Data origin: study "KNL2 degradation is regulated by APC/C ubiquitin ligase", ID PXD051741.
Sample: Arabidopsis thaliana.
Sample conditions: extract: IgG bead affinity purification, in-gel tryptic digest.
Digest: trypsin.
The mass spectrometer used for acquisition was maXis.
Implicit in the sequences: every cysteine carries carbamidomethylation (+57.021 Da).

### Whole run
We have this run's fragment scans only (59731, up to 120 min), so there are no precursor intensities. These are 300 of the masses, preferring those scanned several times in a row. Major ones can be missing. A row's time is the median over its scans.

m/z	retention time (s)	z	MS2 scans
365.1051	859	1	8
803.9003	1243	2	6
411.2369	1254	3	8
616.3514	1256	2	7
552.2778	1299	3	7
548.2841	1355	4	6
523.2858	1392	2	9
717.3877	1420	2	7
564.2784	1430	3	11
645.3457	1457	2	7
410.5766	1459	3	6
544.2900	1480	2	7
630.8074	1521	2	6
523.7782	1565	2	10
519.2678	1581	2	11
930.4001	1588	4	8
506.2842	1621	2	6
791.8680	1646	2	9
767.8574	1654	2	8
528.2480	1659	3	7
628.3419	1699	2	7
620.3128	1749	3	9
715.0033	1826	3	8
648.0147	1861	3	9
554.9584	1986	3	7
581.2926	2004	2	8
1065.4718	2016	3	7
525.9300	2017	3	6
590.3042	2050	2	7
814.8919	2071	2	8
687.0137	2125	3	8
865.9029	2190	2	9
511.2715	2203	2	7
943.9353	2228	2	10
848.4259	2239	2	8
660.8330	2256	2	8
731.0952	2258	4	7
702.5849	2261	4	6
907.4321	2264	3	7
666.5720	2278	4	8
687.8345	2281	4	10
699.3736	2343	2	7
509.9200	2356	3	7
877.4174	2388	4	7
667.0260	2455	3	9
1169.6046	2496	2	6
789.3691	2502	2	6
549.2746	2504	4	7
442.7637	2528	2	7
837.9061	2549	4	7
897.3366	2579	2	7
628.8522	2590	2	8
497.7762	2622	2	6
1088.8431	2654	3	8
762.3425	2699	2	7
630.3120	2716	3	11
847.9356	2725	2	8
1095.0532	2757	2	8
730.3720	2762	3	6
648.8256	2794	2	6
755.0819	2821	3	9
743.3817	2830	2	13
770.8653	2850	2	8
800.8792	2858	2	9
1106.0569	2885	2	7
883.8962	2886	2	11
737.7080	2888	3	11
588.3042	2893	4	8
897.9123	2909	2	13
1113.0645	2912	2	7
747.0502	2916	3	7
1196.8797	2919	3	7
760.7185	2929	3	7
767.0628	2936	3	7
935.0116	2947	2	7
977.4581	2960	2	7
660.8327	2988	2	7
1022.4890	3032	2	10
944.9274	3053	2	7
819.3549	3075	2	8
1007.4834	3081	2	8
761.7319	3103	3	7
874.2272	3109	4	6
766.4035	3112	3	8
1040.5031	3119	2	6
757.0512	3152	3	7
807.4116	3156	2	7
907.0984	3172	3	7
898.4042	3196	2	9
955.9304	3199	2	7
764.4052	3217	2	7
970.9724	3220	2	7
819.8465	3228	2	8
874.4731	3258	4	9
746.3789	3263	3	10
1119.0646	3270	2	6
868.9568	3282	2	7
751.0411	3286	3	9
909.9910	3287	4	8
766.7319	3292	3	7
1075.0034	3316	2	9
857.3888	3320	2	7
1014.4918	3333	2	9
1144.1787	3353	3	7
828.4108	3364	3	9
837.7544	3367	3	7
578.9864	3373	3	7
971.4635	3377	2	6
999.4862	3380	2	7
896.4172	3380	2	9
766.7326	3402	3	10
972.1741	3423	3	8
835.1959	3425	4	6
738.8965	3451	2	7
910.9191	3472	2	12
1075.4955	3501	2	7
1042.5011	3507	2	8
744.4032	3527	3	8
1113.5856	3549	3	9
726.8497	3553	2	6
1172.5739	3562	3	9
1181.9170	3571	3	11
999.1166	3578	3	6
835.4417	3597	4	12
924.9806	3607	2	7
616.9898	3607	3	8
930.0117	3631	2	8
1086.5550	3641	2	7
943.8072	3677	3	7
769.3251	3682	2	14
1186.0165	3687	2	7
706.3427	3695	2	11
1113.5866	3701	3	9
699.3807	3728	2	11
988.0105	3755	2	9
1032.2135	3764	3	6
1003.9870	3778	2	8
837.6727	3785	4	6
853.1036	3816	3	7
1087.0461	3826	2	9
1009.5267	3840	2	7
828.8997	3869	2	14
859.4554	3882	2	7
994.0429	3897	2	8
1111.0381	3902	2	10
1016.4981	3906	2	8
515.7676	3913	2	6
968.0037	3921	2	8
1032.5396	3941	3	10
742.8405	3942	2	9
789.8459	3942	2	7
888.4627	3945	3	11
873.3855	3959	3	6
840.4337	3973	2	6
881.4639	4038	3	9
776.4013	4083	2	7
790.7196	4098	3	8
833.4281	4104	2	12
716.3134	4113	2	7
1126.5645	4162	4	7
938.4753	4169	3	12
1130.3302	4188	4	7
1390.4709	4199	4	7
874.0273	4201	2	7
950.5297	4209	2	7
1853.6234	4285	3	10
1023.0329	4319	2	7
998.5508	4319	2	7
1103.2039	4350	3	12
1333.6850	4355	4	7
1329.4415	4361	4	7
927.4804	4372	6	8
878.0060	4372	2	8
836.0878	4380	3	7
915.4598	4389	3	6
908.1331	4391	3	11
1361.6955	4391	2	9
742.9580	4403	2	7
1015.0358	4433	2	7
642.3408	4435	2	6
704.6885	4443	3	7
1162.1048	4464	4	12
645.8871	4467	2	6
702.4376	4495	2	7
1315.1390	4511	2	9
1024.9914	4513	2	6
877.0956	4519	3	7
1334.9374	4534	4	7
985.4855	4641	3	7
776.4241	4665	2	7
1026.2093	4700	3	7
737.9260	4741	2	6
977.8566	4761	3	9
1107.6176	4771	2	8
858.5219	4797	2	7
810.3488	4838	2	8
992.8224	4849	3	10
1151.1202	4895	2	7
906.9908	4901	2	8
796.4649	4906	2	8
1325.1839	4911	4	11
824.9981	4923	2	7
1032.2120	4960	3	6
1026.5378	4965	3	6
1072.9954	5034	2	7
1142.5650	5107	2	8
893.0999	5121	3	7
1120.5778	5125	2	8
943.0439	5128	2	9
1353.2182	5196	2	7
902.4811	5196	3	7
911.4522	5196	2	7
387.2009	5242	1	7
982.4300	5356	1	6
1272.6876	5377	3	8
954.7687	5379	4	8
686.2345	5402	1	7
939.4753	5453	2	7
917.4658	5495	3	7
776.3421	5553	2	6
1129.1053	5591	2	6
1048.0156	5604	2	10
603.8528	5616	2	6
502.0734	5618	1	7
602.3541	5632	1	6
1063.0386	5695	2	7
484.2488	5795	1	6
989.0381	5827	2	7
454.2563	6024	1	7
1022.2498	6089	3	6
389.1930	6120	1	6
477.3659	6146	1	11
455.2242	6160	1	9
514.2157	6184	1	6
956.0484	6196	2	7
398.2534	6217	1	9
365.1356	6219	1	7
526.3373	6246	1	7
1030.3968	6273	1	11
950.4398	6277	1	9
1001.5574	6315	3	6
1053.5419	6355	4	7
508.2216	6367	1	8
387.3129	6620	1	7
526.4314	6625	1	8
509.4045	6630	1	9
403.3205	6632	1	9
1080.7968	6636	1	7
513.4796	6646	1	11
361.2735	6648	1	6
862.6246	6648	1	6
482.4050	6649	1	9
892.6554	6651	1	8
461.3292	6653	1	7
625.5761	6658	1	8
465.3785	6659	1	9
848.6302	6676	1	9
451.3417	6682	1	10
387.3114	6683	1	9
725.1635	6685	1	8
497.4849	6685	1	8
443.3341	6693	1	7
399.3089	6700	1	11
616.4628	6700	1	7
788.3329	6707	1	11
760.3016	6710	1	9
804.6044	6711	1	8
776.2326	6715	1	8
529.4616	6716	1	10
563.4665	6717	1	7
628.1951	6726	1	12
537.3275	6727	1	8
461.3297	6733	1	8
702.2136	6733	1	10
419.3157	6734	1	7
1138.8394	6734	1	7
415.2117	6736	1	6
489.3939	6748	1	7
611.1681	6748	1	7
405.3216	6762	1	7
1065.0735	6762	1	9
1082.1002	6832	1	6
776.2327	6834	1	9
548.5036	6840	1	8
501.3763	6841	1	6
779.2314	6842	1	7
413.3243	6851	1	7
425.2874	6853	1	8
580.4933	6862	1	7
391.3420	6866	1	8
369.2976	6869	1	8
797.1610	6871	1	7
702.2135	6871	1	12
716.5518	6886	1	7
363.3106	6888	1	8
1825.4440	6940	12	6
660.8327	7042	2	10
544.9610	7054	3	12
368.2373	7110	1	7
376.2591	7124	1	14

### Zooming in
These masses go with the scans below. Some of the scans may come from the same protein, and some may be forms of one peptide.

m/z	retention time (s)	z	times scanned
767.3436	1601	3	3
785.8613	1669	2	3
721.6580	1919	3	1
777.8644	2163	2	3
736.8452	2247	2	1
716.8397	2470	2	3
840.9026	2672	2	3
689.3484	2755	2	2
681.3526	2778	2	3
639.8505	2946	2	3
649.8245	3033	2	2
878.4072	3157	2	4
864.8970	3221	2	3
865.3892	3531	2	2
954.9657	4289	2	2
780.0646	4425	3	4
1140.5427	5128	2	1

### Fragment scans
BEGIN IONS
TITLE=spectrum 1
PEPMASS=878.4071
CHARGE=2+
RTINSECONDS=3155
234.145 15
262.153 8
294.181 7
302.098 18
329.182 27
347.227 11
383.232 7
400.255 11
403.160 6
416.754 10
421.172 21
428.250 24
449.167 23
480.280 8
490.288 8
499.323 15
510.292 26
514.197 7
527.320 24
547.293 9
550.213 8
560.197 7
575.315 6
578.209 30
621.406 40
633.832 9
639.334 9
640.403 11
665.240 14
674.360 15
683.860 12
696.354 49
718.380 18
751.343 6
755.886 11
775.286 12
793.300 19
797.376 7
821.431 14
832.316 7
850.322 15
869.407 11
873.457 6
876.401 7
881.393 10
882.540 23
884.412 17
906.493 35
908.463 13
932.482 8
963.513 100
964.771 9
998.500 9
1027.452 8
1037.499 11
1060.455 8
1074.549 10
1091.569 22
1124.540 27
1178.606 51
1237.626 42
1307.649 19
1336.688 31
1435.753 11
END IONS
Top candidate: ADDFESQGPIGEYLSK
Reliability: 99%
Fragment ions: 234.15 is y2, 302.10 is b3, 347.23 is y3, 421.17 is a4, 449.17 is b4, 510.29 is y4, 550.21 is a5, 560.20 is b5-H2O, 578.21 is b5, 639.33 is y5, 665.24 is b6, 696.35 is y6, 775.29 is b7-H2O, 793.30 is b7, 832.32 is b8-H2O, 850.32 is b8, 869.41 is parent-H2O^2, 906.49 is y8, 963.51 is y9, 1060.46 is b10, 1074.55 is y10-NH3, 1091.57 is y10, 1178.61 is y11, 1307.65 is y12

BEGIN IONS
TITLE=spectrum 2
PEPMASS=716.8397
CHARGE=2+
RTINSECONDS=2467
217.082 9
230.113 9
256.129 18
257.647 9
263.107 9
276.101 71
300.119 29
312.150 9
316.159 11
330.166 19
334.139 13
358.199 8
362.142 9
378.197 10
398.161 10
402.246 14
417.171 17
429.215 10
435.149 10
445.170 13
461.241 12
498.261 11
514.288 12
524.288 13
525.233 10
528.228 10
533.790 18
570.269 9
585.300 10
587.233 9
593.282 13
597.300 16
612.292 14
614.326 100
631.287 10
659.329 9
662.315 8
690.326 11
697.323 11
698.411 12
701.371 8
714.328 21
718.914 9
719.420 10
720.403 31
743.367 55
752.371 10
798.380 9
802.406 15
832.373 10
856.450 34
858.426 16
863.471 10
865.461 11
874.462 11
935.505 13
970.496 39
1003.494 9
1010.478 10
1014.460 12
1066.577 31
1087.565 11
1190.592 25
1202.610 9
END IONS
Top candidate: unknown

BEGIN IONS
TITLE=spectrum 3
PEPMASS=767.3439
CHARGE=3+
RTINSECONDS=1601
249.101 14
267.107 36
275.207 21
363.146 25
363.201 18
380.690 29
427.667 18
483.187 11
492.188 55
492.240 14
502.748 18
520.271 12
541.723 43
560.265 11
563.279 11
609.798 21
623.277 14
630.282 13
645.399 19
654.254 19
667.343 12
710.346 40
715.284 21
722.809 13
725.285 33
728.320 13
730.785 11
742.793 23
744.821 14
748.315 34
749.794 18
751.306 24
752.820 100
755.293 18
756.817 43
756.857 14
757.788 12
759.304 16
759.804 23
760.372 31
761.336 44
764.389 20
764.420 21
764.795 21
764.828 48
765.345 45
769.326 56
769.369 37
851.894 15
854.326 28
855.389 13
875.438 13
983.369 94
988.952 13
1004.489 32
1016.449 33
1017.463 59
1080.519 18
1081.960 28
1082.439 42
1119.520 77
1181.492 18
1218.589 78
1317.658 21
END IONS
Top candidate: HEGTGDGAEEVVDEDDEQLKK
Reliability: 99%
Fragment ions: 249.10 is b2-H2O, 267.11 is b2, 275.21 is y2, 363.15 is b8^2, 427.67 is b9^2, 483.19 is b10-H2O^2, 492.19 is b10^2, 502.75 is y8^2, 541.72 is b11^2, 560.27 is y9^2, 609.80 is y10^2, 645.40 is y5, 654.25 is b7, 725.29 is b8, 761.34 is parent-H2O^3, 854.33 is b9, 875.44 is y7, 983.37 is b10, 988.95 is y18^2, 1004.49 is y8, 1017.46 is y19^2, 1082.44 is b11, 1119.52 is y9, 1181.49 is b12, 1218.59 is y10, 1317.66 is y11

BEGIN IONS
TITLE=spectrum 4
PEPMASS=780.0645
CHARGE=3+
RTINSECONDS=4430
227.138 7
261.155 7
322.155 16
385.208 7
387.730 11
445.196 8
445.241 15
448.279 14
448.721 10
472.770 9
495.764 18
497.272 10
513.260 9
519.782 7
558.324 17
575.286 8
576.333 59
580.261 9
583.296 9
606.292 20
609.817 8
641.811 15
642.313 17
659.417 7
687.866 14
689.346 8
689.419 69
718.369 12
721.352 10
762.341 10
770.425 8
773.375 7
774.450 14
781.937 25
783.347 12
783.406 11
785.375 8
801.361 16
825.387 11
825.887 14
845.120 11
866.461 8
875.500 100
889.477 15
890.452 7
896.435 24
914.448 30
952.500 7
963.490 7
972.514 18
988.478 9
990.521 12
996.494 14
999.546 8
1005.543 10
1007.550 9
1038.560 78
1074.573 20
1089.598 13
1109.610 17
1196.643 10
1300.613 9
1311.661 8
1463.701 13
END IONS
Top candidate: EADDKELLLDSAYWLQTLSK
Reliability: 99%
Fragment ions: 448.28 is y4, 448.72 is b8-H2O^2, 519.78 is y8^2, 558.32 is y5-H2O, 576.33 is y5, 606.29 is b11-H2O^2, 641.81 is b12-H2O^2, 642.31 is b12-NH3^2, 689.42 is y6, 783.35 is b7-H2O, 801.36 is b7, 825.39 is b14^2, 825.89 is b14^2+i, 875.50 is y7, 896.44 is b8-H2O, 914.45 is b8, 996.49 is b17^2, 1038.56 is y8, 1109.61 is y9, 1196.64 is y10, 1300.61 is b12, 1311.66 is y11, 1463.70 is b13

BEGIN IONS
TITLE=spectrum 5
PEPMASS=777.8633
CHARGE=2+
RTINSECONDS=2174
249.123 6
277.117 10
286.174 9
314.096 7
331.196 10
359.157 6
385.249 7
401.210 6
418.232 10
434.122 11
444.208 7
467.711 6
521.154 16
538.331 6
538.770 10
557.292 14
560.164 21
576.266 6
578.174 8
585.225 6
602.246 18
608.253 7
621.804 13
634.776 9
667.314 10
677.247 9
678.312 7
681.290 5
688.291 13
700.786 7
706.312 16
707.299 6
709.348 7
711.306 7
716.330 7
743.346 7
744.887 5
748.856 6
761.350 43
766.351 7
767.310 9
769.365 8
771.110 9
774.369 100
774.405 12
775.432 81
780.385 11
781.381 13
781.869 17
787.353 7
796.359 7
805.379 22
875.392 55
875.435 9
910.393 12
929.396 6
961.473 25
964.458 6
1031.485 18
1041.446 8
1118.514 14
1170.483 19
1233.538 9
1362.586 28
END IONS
Top candidate: TALVEMNEYNASGR
Reliability: 90%
Fragment ions: 286.17 is b3, 385.25 is b4, 667.31 is y6, 769.37 is parent-NH3^2, 796.36 is y7, 910.39 is y8, 1041.45 is y9, 1170.48 is y10, 1362.59 is b13-H2O

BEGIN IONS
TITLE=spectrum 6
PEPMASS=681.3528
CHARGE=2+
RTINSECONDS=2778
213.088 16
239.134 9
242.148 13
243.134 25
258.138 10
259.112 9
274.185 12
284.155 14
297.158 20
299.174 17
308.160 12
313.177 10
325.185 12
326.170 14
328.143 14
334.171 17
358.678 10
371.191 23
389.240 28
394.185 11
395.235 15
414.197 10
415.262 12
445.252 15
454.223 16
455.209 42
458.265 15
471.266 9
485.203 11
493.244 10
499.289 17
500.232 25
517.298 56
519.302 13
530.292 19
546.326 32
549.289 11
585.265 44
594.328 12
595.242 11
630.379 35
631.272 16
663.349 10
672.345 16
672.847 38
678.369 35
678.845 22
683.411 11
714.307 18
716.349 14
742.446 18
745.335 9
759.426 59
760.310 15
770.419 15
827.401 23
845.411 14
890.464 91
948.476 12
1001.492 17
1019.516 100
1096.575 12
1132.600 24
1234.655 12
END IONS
Top candidate: QTLEMEIQELK
Reliability: 99%
Fragment ions: 213.09 is b2-NH3, 242.15 is internal IQ, 243.13 is internal LE, 325.19 is b3-H2O, 326.17 is b3-NH3, 371.19 is internal EIQ, 389.24 is y3, 454.22 is b4-H2O, 455.21 is b4-NH3, 499.29 is y4-H2O, 500.23 is internal EIQE, 517.30 is y4, 585.27 is b5-H2O, 630.38 is y5, 672.35 is parent-H2O^2, 672.85 is parent-NH3^2, 714.31 is b6-H2O, 759.43 is y6, 827.40 is b7-H2O, 845.41 is b7, 890.46 is y7, 1001.49 is y8-H2O, 1019.52 is y8, 1132.60 is y9

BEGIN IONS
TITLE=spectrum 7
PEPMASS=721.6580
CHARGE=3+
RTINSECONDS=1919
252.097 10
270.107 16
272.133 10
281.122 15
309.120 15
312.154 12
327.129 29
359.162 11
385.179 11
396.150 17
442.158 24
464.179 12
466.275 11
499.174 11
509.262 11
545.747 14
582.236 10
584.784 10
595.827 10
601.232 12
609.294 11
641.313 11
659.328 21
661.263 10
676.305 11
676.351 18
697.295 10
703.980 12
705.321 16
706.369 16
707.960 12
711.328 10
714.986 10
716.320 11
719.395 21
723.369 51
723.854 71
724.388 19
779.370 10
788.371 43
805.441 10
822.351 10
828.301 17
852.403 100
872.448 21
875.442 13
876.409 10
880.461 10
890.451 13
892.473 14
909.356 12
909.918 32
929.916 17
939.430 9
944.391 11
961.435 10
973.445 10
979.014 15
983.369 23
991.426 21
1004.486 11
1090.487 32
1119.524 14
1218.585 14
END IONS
Compared with scan 3, this peptide measures about 137.06 Da lighter. Shared peaks include that scan's y7, y8, y9 and y10.
Top candidate: EGTGDGAEEVVDEDDEQLKK
Reliability: 90%
Fragment ions: 270.11 is b3-H2O, 327.13 is b4-H2O, 442.16 is b5-H2O, 499.17 is b6-H2O, 659.33 is y11^2, 723.85 is y12^2, 779.37 is y13-H2O^2, 788.37 is y13^2, 828.30 is b9-H2O, 852.40 is y15^2, 875.44 is y7, 909.92 is y16^2, 929.92 is y17-NH3^2, 1004.49 is y8, 1119.52 is y9, 1218.59 is y10

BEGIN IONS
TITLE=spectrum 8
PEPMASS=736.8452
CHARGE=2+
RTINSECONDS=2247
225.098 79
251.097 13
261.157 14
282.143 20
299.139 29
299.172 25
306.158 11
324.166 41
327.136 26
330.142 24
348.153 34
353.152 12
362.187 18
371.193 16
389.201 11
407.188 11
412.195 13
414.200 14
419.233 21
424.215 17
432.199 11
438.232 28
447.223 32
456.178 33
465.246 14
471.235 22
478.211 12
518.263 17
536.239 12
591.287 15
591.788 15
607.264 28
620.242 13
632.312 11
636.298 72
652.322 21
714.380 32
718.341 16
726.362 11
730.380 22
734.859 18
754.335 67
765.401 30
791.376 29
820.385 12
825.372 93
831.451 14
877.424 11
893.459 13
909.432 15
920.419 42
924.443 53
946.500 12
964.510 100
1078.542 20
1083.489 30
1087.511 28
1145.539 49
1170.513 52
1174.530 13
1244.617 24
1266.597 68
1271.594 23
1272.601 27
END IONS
Top candidate: TSLSYEEALDSEK via the M+1 peak
Reliability: 95%
Fragment ions: 371.19 is b4-H2O, 389.20 is b4, 478.21 is y4, 591.29 is y5, 791.38 is y7, 920.42 is y8, 1083.49 is y9, 1170.51 is y10

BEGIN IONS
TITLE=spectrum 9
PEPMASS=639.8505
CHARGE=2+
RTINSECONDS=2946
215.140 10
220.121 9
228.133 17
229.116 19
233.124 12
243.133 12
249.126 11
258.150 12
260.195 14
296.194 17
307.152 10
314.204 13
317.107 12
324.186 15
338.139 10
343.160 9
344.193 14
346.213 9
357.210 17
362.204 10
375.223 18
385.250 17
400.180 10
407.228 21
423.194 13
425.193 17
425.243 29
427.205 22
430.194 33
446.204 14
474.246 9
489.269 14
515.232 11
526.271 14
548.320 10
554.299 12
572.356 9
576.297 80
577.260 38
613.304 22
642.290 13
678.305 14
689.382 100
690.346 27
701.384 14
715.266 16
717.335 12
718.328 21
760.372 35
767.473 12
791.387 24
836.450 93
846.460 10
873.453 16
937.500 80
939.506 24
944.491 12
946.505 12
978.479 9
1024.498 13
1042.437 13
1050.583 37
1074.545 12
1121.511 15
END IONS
Top candidate: EVITFISNDIK
Reliability: 99%
Fragment ions: 215.14 is internal IT, 229.12 is b2, 260.20 is y2, 314.20 is a3, 317.11 is internal SND, 324.19 is b3-H2O, 343.16 is internal NDI, 357.21 is y3-H2O, 375.22 is y3, 425.24 is b4-H2O, 430.19 is internal ISND, 489.27 is y4, 576.30 is y5, 689.38 is y6, 836.45 is y7, 937.50 is y8, 1050.58 is y9

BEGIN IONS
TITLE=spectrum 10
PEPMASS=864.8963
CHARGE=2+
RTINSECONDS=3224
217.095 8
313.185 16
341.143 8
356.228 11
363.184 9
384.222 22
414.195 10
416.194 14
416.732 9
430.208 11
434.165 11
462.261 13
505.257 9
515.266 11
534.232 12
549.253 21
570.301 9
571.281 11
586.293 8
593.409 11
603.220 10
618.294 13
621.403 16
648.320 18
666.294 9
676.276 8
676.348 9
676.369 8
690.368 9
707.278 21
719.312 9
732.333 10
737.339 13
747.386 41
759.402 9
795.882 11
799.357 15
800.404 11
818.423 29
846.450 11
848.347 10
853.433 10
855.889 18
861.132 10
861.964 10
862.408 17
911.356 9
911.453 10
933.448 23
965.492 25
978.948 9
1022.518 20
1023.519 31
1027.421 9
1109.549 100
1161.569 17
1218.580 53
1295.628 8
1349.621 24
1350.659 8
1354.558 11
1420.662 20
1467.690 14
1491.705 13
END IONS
Top candidate: FNGDWSGFAGATELEK
Reliability: 99%
Fragment ions: 434.17 is b4, 603.22 is b5-NH3, 648.32 is y12^2, 690.37 is y6, 707.28 is b6, 747.39 is y7, 800.40 is y8-H2O, 818.42 is y8, 855.89 is parent-H2O^2, 911.36 is b8, 965.49 is y9, 1022.52 is y10, 1109.55 is y11, 1295.63 is y12, 1467.69 is y14

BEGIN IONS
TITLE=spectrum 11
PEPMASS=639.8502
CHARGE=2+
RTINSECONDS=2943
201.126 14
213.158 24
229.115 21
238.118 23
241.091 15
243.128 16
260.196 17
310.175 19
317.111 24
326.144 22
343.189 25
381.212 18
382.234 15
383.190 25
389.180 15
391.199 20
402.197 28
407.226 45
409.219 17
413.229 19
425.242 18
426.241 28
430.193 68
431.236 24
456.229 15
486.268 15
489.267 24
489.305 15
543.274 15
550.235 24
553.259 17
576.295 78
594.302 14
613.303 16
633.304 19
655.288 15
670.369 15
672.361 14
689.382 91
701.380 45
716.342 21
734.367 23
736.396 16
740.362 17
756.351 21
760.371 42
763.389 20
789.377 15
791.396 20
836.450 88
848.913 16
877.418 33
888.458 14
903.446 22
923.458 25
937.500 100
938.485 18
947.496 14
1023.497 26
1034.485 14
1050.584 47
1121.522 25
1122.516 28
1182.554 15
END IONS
The same precursor as scan 9 and at about the same time. Shared peaks include that scan's b2, y2, y4, y5, y6, y7, y8 and y9.
Top candidate: EVITFISNDIK
Reliability: 99%
Fragment ions: 201.13 is a2, 229.12 is b2, 260.20 is y2, 317.11 is internal SND, 425.24 is b4-H2O, 430.19 is internal ISND, 489.27 is y4, 576.30 is y5, 672.36 is y6-NH3, 689.38 is y6, 836.45 is y7, 937.50 is y8, 1050.58 is y9

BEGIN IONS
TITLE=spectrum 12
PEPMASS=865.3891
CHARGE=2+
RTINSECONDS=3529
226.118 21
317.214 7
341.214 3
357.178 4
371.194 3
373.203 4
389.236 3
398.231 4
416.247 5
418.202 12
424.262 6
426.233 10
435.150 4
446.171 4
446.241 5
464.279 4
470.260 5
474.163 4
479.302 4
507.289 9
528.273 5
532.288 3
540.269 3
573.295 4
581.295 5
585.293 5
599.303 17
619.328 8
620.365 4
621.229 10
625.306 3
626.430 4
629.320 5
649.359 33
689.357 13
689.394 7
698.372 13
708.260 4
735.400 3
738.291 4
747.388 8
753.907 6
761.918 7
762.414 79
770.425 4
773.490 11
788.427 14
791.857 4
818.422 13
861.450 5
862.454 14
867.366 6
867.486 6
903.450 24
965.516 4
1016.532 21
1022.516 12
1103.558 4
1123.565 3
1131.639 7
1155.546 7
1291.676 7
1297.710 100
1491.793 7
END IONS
Compared with scan 10, the neutral mass is about 0.99 Da heavier. Shared peaks include that scan's y7, y8 and y10. Moved by the same mass: that scan's b4 to 435.15, b6 to 708.26.
Top candidate: FN(+0.98)GDWSGFAGATELEK
Reliability: 90%
Fragment ions: 389.24 is y3, 435.15 is b4, 619.33 is y5, 621.23 is b5, 708.26 is b6, 747.39 is y7, 791.86 is y15^2, 818.42 is y8, 1022.52 is y10

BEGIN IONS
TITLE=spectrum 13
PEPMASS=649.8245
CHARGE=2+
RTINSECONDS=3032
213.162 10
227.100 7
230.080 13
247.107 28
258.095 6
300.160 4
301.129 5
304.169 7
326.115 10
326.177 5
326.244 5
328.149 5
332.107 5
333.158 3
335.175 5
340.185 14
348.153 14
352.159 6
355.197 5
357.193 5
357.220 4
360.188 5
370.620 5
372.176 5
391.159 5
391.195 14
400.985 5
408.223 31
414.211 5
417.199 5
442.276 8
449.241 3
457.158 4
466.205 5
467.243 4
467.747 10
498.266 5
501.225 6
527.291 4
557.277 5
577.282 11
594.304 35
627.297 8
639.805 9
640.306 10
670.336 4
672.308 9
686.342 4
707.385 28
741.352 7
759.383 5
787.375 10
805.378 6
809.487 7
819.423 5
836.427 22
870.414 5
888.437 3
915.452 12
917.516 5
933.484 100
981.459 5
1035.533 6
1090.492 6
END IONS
Top candidate: YTTPELWNFK
Reliability: 99%
Fragment ions: 227.10 is internal PE, 247.11 is b2-H2O, 301.13 is internal WN, 328.15 is internal TPE, 340.19 is internal PEL, 348.15 is b3-H2O, 391.20 is y3-NH3, 408.22 is y3, 414.21 is internal LWN, 467.24 is y7^2, 594.30 is y4, 640.31 is internal PELWN, 707.39 is y5, 787.38 is internal PELWNF, 836.43 is y6, 933.48 is y7

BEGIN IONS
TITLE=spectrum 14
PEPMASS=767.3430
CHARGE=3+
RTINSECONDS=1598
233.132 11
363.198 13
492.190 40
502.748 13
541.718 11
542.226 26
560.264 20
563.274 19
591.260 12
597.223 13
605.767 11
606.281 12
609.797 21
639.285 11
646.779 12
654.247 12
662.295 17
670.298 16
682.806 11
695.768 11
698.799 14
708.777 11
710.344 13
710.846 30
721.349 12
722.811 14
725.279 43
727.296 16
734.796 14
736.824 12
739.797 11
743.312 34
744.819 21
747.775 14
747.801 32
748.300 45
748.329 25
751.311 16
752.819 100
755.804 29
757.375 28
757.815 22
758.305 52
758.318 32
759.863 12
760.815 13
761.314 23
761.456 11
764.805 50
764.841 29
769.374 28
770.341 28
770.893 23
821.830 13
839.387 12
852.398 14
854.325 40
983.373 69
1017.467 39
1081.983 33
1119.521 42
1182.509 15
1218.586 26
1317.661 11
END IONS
Same precursor as scan 3 and at about the same time. Shared peaks include that scan's b11^2, y8^2, y9, y9^2, y10, y10^2, y11 and y19^2.
Top candidate: HEGTGDGAEEVVDEDDEQLKK
Reliability: 99%
Fragment ions: 492.19 is b10^2, 502.75 is y8^2, 541.72 is b11^2, 560.26 is y9^2, 591.26 is b12^2, 597.22 is b6, 609.80 is y10^2, 654.25 is b7, 725.28 is b8, 852.40 is y15^2, 854.33 is b9, 983.37 is b10, 1017.47 is y19^2, 1081.98 is y20^2, 1119.52 is y9, 1218.59 is y10, 1317.66 is y11

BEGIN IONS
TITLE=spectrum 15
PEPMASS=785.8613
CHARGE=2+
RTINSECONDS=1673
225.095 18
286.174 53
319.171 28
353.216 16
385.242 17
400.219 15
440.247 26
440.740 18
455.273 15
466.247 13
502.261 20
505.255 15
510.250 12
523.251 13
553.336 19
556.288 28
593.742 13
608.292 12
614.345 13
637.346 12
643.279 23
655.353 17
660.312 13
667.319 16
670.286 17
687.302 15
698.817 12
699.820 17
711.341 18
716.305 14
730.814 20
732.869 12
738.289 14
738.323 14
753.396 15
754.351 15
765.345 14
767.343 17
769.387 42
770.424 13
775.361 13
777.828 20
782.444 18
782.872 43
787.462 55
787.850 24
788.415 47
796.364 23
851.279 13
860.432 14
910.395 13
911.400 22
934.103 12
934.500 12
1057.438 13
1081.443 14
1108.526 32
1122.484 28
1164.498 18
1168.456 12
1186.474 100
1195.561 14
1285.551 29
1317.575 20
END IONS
Relative to scan 5, the neutral mass is about 16.00 Da heavier. Recurring here: scan 5's b3, b4, y6, y7 and y8. Shifted by that mass: scan 5's y9 to 1057.44, y10 to 1186.47.
Top candidate: TALVEM(+15.99)NEYNASGR
Reliability: 99%
Fragment ions: 286.17 is b3, 319.17 is y3, 385.24 is b4, 593.74 is y10^2, 643.28 is y11^2, 667.32 is y6, 699.82 is y12^2, 775.36 is b7, 796.36 is y7, 910.40 is y8, 1057.44 is y9, 1122.48 is y10-CH4SO, 1164.50 is b10-NH3, 1168.46 is y10-H2O, 1186.47 is y10, 1285.55 is y11

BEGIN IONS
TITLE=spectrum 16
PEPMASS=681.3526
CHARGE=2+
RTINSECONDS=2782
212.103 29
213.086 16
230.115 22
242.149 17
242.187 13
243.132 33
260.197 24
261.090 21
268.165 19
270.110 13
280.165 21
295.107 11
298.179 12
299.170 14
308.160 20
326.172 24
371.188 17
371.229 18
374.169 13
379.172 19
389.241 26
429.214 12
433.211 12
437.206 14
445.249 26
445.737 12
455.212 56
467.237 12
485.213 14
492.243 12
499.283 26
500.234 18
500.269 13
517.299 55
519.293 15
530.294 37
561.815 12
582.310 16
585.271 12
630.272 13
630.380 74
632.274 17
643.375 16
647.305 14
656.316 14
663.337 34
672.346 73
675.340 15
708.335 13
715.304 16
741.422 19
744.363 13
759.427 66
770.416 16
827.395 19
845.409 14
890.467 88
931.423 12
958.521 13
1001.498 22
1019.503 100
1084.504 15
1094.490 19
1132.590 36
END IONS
The same precursor as scan 6 and at about the same time. Recurring here: that scan's b7, y3, y4, y5, y6, y7, y8 and y9.
Top candidate: QTLEMEIQELK
Reliability: 99%
Fragment ions: 212.10 is b2-H2O, 213.09 is b2-NH3, 230.12 is b2, 242.15 is internal IQ, 242.19 is y2-H2O, 243.13 is internal LE, 260.20 is y2, 261.09 is internal EM, 326.17 is b3-NH3, 371.23 is y3-H2O, 389.24 is y3, 445.74 is y7^2, 455.21 is b4-NH3, 499.28 is y4-H2O, 500.23 is internal EIQE, 500.27 is y4-NH3, 517.30 is y4, 585.27 is b5-H2O, 630.38 is y5, 672.35 is parent-H2O^2, 715.30 is b6-NH3, 741.42 is y6-H2O, 759.43 is y6, 827.40 is b7-H2O, 845.41 is b7, 890.47 is y7, 1001.50 is y8-H2O, 1019.50 is y8, 1084.50 is b9-H2O, 1132.59 is y9

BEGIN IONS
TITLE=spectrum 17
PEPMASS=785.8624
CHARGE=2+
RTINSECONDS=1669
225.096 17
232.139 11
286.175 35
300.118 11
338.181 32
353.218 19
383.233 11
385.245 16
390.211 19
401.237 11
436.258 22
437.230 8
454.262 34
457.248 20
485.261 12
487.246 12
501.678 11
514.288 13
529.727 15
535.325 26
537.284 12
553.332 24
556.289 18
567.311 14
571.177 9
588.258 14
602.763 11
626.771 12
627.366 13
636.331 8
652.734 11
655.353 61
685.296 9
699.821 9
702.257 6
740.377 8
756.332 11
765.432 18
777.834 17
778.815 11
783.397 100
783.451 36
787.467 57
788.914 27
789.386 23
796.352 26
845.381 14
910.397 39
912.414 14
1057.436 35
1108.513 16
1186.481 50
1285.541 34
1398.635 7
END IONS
The same precursor as scan 15 and at about the same time. The peaks in common include scan 15's b3, b4, y7, y8, y9, y10, y11 and y12^2.
Top candidate: TALVEM(+15.99)NEYNASGR
Reliability: 99%
Fragment ions: 232.14 is y2, 286.18 is b3, 385.25 is b4, 390.21 is y4, 514.29 is b5, 699.82 is y12^2, 796.35 is y7, 910.40 is y8, 1057.44 is y9, 1186.48 is y10, 1285.54 is y11, 1398.64 is y12

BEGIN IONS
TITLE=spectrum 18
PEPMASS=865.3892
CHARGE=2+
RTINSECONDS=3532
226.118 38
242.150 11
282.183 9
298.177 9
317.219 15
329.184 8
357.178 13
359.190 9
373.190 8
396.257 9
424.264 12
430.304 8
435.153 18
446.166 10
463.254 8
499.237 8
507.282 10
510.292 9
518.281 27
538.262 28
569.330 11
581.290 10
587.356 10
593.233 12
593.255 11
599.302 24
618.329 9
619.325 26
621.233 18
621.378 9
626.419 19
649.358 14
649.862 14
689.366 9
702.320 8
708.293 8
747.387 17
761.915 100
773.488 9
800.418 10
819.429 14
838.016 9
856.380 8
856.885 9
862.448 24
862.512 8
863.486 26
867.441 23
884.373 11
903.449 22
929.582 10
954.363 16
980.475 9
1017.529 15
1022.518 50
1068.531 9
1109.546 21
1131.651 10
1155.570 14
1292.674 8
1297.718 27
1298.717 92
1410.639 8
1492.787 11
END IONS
The same precursor as scan 12 and at about the same time. The peaks in common include scan 12's b4, b5, y5, y7 and y10.
Top candidate: FN(+0.98)GDWSGFAGATELEK
Reliability: 90%
Fragment ions: 435.15 is b4, 518.28 is y4, 593.23 is a5, 619.33 is y5, 621.23 is b5, 747.39 is y7, 800.42 is y8-H2O, 856.38 is parent-H2O^2, 856.89 is parent-NH3^2, 1022.52 is y10, 1109.55 is y11, 1410.64 is y13

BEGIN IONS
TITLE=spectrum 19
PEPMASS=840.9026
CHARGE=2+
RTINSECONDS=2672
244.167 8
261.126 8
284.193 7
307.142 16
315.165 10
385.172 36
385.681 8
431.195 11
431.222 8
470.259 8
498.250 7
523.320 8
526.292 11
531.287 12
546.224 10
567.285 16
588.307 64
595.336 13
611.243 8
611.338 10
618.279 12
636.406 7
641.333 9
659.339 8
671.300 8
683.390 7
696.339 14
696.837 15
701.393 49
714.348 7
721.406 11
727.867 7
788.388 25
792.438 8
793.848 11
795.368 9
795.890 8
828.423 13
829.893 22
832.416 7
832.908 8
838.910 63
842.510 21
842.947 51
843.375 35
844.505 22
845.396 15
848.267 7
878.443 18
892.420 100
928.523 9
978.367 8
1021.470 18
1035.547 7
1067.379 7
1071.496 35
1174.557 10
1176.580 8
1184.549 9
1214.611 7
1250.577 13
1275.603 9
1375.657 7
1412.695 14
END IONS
Top candidate: MGELDEKPFLDVCK
Reliability: 90%
Fragment ions: 307.14 is y2, 431.20 is b4, 546.22 is b5, 878.44 is y7, 1275.60 is b11

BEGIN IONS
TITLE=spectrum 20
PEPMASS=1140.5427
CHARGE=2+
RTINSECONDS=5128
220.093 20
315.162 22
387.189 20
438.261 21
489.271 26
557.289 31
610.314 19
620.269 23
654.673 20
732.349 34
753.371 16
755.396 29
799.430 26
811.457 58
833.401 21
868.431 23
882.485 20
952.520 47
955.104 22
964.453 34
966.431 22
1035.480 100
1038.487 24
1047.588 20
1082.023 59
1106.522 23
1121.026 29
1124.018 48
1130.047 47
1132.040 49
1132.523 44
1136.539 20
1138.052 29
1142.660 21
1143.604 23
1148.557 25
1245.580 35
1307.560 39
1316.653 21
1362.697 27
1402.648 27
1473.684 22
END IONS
Top candidate: NTVLEELSDMIAMTNEDLNK
Reliability: 90%
Fragment ions: 315.16 is b3, 489.27 is y4, 557.29 is b5, 732.35 is y6, 799.43 is b7, 833.40 is y7, 868.43 is b8-H2O, 964.45 is y8, 1035.48 is y9, 1132.04 is parent-NH3^2, 1132.52 is b10, 1148.56 is y10, 1245.58 is b11, 1316.65 is b12

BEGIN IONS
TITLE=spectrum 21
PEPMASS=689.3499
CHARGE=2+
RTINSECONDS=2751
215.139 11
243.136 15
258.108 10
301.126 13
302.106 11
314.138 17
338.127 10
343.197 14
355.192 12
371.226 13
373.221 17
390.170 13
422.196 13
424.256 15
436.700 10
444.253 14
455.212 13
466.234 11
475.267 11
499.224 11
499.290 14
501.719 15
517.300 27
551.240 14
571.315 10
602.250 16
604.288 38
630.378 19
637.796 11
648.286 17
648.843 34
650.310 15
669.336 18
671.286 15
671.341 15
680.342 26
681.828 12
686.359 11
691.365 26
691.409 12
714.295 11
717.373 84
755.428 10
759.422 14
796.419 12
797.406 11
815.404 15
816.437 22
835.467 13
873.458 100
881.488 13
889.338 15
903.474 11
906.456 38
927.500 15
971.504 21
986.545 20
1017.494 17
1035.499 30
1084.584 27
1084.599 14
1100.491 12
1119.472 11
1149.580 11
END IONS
Relative to scan 6, this peptide measures about 15.99 Da heavier. Shared peaks include scan 6's y4, y5 and y6. Moved by the same mass: that scan's y7 to 906.46, y8 to 1035.50.
Top candidate: QTLEM(+15.99)EIQELK
Reliability: 99%
Fragment ions: 343.20 is b3, 371.23 is y3-H2O, 390.17 is internal LEM(+15.99), 455.21 is b4-NH3, 499.29 is y4-H2O, 517.30 is y4, 602.25 is b5-NH3, 630.38 is y5, 680.34 is parent-H2O^2, 759.42 is y6, 797.41 is b7-CH4SO, 906.46 is y7, 971.50 is y8-CH4SO, 1017.49 is y8-H2O, 1035.50 is y8, 1084.58 is y9-CH4SO, 1100.49 is b9-H2O

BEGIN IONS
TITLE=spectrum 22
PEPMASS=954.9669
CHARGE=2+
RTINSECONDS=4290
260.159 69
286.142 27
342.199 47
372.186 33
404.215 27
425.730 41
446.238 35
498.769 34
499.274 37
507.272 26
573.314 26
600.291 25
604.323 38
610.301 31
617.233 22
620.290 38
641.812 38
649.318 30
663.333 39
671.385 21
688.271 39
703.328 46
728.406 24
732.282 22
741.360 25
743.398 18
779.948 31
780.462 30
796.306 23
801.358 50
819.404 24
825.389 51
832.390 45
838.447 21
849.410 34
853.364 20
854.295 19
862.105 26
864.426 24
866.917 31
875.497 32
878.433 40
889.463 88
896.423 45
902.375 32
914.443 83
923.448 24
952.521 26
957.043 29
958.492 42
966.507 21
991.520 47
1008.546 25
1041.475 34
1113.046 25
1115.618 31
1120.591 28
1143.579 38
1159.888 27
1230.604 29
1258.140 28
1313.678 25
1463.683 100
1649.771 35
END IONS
Against scan 4, this peptide measures about 429.25 Da lighter. Shared peaks include that scan's b7, b8, b13 and b14^2. Moved by the same mass: that scan's y6 to 260.16 (y2 here), y7 to 446.24 (y3 here).
Top candidate: EADDKELLLDSAYWLQ
Reliability: 65%
Competing matches: another sequence or form [35%]
Fragment ions: 260.16 is y2, 342.20 is internal LLD, 446.24 is y3, 641.81 is b12-H2O^2, 688.27 is b6, 801.36 is b7, 825.39 is b14^2, 914.44 is b8, 1463.68 is b13, 1649.77 is b14

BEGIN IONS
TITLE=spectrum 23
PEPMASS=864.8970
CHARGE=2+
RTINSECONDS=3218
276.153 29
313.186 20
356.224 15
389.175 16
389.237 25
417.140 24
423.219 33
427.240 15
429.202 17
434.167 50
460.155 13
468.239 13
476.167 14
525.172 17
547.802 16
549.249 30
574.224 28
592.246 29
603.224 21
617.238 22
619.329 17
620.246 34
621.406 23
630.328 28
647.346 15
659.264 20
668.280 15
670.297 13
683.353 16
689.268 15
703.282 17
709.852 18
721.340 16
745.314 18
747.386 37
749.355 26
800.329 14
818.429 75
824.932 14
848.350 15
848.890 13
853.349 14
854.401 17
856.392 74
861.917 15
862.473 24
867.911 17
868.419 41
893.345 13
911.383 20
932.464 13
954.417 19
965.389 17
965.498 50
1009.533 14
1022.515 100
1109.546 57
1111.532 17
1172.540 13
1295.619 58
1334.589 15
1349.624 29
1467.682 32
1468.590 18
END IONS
The same precursor as scan 10 and at about the same time. Recurring here: that scan's b4, y7, y8, y9, y10, y11, y12 and y14.
Top candidate: FNGDWSGFAGATELEK
Reliability: 99%
Fragment ions: 276.15 is y2, 389.24 is y3, 417.14 is b4-NH3, 434.17 is b4, 592.25 is a5, 603.22 is b5-NH3, 619.33 is y5, 620.25 is b5, 689.27 is b6-H2O, 747.39 is y7, 818.43 is y8, 856.39 is parent-NH3^2, 893.35 is b8-H2O, 911.38 is b8, 965.39 is b9-NH3, 965.50 is y9, 1022.52 is y10, 1109.55 is y11, 1295.62 is y12, 1467.68 is y14

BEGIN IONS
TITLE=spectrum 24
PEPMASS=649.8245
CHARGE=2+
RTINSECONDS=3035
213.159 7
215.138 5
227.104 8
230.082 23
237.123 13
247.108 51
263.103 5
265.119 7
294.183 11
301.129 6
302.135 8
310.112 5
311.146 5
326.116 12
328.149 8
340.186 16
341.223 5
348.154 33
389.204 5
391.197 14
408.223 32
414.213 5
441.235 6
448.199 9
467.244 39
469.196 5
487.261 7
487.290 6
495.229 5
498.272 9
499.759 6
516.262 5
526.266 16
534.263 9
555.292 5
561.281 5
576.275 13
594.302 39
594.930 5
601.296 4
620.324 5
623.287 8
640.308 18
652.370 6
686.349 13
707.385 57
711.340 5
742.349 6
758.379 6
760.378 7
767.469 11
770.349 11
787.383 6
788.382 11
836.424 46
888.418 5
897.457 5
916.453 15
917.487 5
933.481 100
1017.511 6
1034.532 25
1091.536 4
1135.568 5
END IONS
Same precursor as scan 13 and at about the same time. Recurring here: that scan's y3, y4, y5, y6, y7 and y7^2.
Top candidate: YTTPELWNFK
Reliability: 99%
Fragment ions: 227.10 is internal PE, 237.12 is a2, 247.11 is b2-H2O, 265.12 is b2, 294.18 is y2, 301.13 is internal WN, 328.15 is internal TPE, 340.19 is internal PEL, 348.15 is b3-H2O, 391.20 is y3-NH3, 408.22 is y3, 414.21 is internal LWN, 441.24 is internal TPEL, 448.20 is internal WNF, 467.24 is y7^2, 526.27 is internal PELW, 561.28 is internal LWNF, 594.30 is y4, 640.31 is internal PELWN, 707.39 is y5, 836.42 is y6, 916.45 is y7-NH3, 933.48 is y7, 1017.51 is y8-NH3, 1034.53 is y8, 1135.57 is y9

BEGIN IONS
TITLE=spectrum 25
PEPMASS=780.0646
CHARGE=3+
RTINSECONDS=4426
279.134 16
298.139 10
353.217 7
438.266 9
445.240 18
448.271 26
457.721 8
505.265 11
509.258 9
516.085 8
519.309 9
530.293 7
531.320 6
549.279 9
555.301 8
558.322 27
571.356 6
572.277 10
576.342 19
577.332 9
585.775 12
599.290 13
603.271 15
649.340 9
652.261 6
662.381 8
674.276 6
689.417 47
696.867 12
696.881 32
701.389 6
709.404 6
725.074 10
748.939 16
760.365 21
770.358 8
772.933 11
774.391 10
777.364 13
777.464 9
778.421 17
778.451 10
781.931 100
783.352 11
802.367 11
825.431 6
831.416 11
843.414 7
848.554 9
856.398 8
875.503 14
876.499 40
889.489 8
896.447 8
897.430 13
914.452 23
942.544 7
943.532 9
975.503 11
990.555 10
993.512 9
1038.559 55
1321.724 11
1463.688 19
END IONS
Same precursor as scan 4 and at about the same time. Recurring here: scan 4's b8, b13, y4, y5, y6, y7 and y8.
Top candidate: EADDKELLLDSAYWLQTLSK
Reliability: 90%
Fragment ions: 448.27 is y4, 457.72 is b8^2, 505.27 is b9-H2O^2, 555.30 is y9^2, 558.32 is y5-H2O, 576.34 is y5, 689.42 is y6, 774.39 is parent-NH3^3, 783.35 is b7-H2O, 875.50 is y7, 896.45 is b8-H2O, 897.43 is b8-NH3, 914.45 is b8, 1038.56 is y8, 1463.69 is b13

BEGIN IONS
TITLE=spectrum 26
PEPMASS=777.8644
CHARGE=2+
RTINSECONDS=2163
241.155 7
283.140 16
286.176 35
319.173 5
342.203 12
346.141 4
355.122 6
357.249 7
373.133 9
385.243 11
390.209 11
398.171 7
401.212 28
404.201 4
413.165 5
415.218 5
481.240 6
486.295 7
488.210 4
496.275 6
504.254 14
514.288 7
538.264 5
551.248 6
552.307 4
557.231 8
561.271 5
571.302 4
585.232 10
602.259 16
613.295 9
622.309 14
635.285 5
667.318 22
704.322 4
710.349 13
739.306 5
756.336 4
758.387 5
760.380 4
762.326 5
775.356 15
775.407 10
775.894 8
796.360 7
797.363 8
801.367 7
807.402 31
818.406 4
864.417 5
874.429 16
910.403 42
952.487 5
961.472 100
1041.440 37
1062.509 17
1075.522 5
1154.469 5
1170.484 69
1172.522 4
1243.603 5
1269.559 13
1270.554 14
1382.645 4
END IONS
The same precursor as scan 5 and at about the same time. Recurring here: that scan's b3, b4, y6, y7, y8, y9 and y10.
Top candidate: TALVEMNEYNASGR
Reliability: 99%
Fragment ions: 286.18 is b3, 319.17 is y3, 342.20 is internal LVE, 357.25 is a4, 385.24 is b4, 390.21 is y4, 486.30 is a5, 496.28 is b5-H2O, 504.25 is y5, 514.29 is b5, 635.29 is y11^2, 667.32 is y6, 796.36 is y7, 910.40 is y8, 1041.44 is y9, 1170.48 is y10, 1269.56 is y11, 1270.55 is y11+i, 1382.65 is y12

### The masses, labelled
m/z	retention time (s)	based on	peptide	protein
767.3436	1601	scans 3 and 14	HEGTGDGAEEVVDEDDEQLKK	FDM1
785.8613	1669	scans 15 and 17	TALVEM(+15.99)NEYNASGR	FDM1
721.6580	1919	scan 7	EGTGDGAEEVVDEDDEQLKK	FDM1 (or a close relative)
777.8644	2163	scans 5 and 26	TALVEMNEYNASGR	FDM1
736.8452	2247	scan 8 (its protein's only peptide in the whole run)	TSLSYEEALDSEK via the M+1 peak	DDT domain-containing protein (Q9FNM6) (rests on one peptide)
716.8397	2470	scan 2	unlabelled	-
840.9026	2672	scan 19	MGELDEKPFLDVCK	FDM1 (or a close relative)
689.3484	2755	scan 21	QTLEM(+15.99)EIQELK	FDM1 (or a close relative)
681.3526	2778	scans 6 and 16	QTLEMEIQELK	FDM1 (or a close relative)
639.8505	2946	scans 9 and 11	EVITFISNDIK	FDM1
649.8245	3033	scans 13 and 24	YTTPELWNFK	FDM1
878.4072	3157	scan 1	ADDFESQGPIGEYLSK	FDM1
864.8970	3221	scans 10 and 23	FNGDWSGFAGATELEK	FDM1
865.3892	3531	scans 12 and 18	FN(+0.98)GDWSGFAGATELEK	FDM1
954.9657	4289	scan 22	EADDKELLLDSAYWLQ (uncertain)	FDM1, if the peptide is right
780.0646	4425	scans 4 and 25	EADDKELLLDSAYWLQTLSK	FDM1
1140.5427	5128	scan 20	NTVLEELSDMIAMTNEDLNK	FDM1

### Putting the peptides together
- Scans 1, 3, 4, 5, 6, 7, 9, 10, 11, 12, 13, 14, 15, 16, 17, 18, 19, 20, 21, 23, 24, 25 and 26: 11 peptides of Factor of DNA methylation 1 (FDM1, Q9S9P3). These scans cover residues 132-151, 174-189, 219-234, 253-272, 412-422, 504-517, 550-570, 585-608 and 617-627 of its 634 residues. 3 of the peptides could also come from a close relative. Scan 22 may belong here too.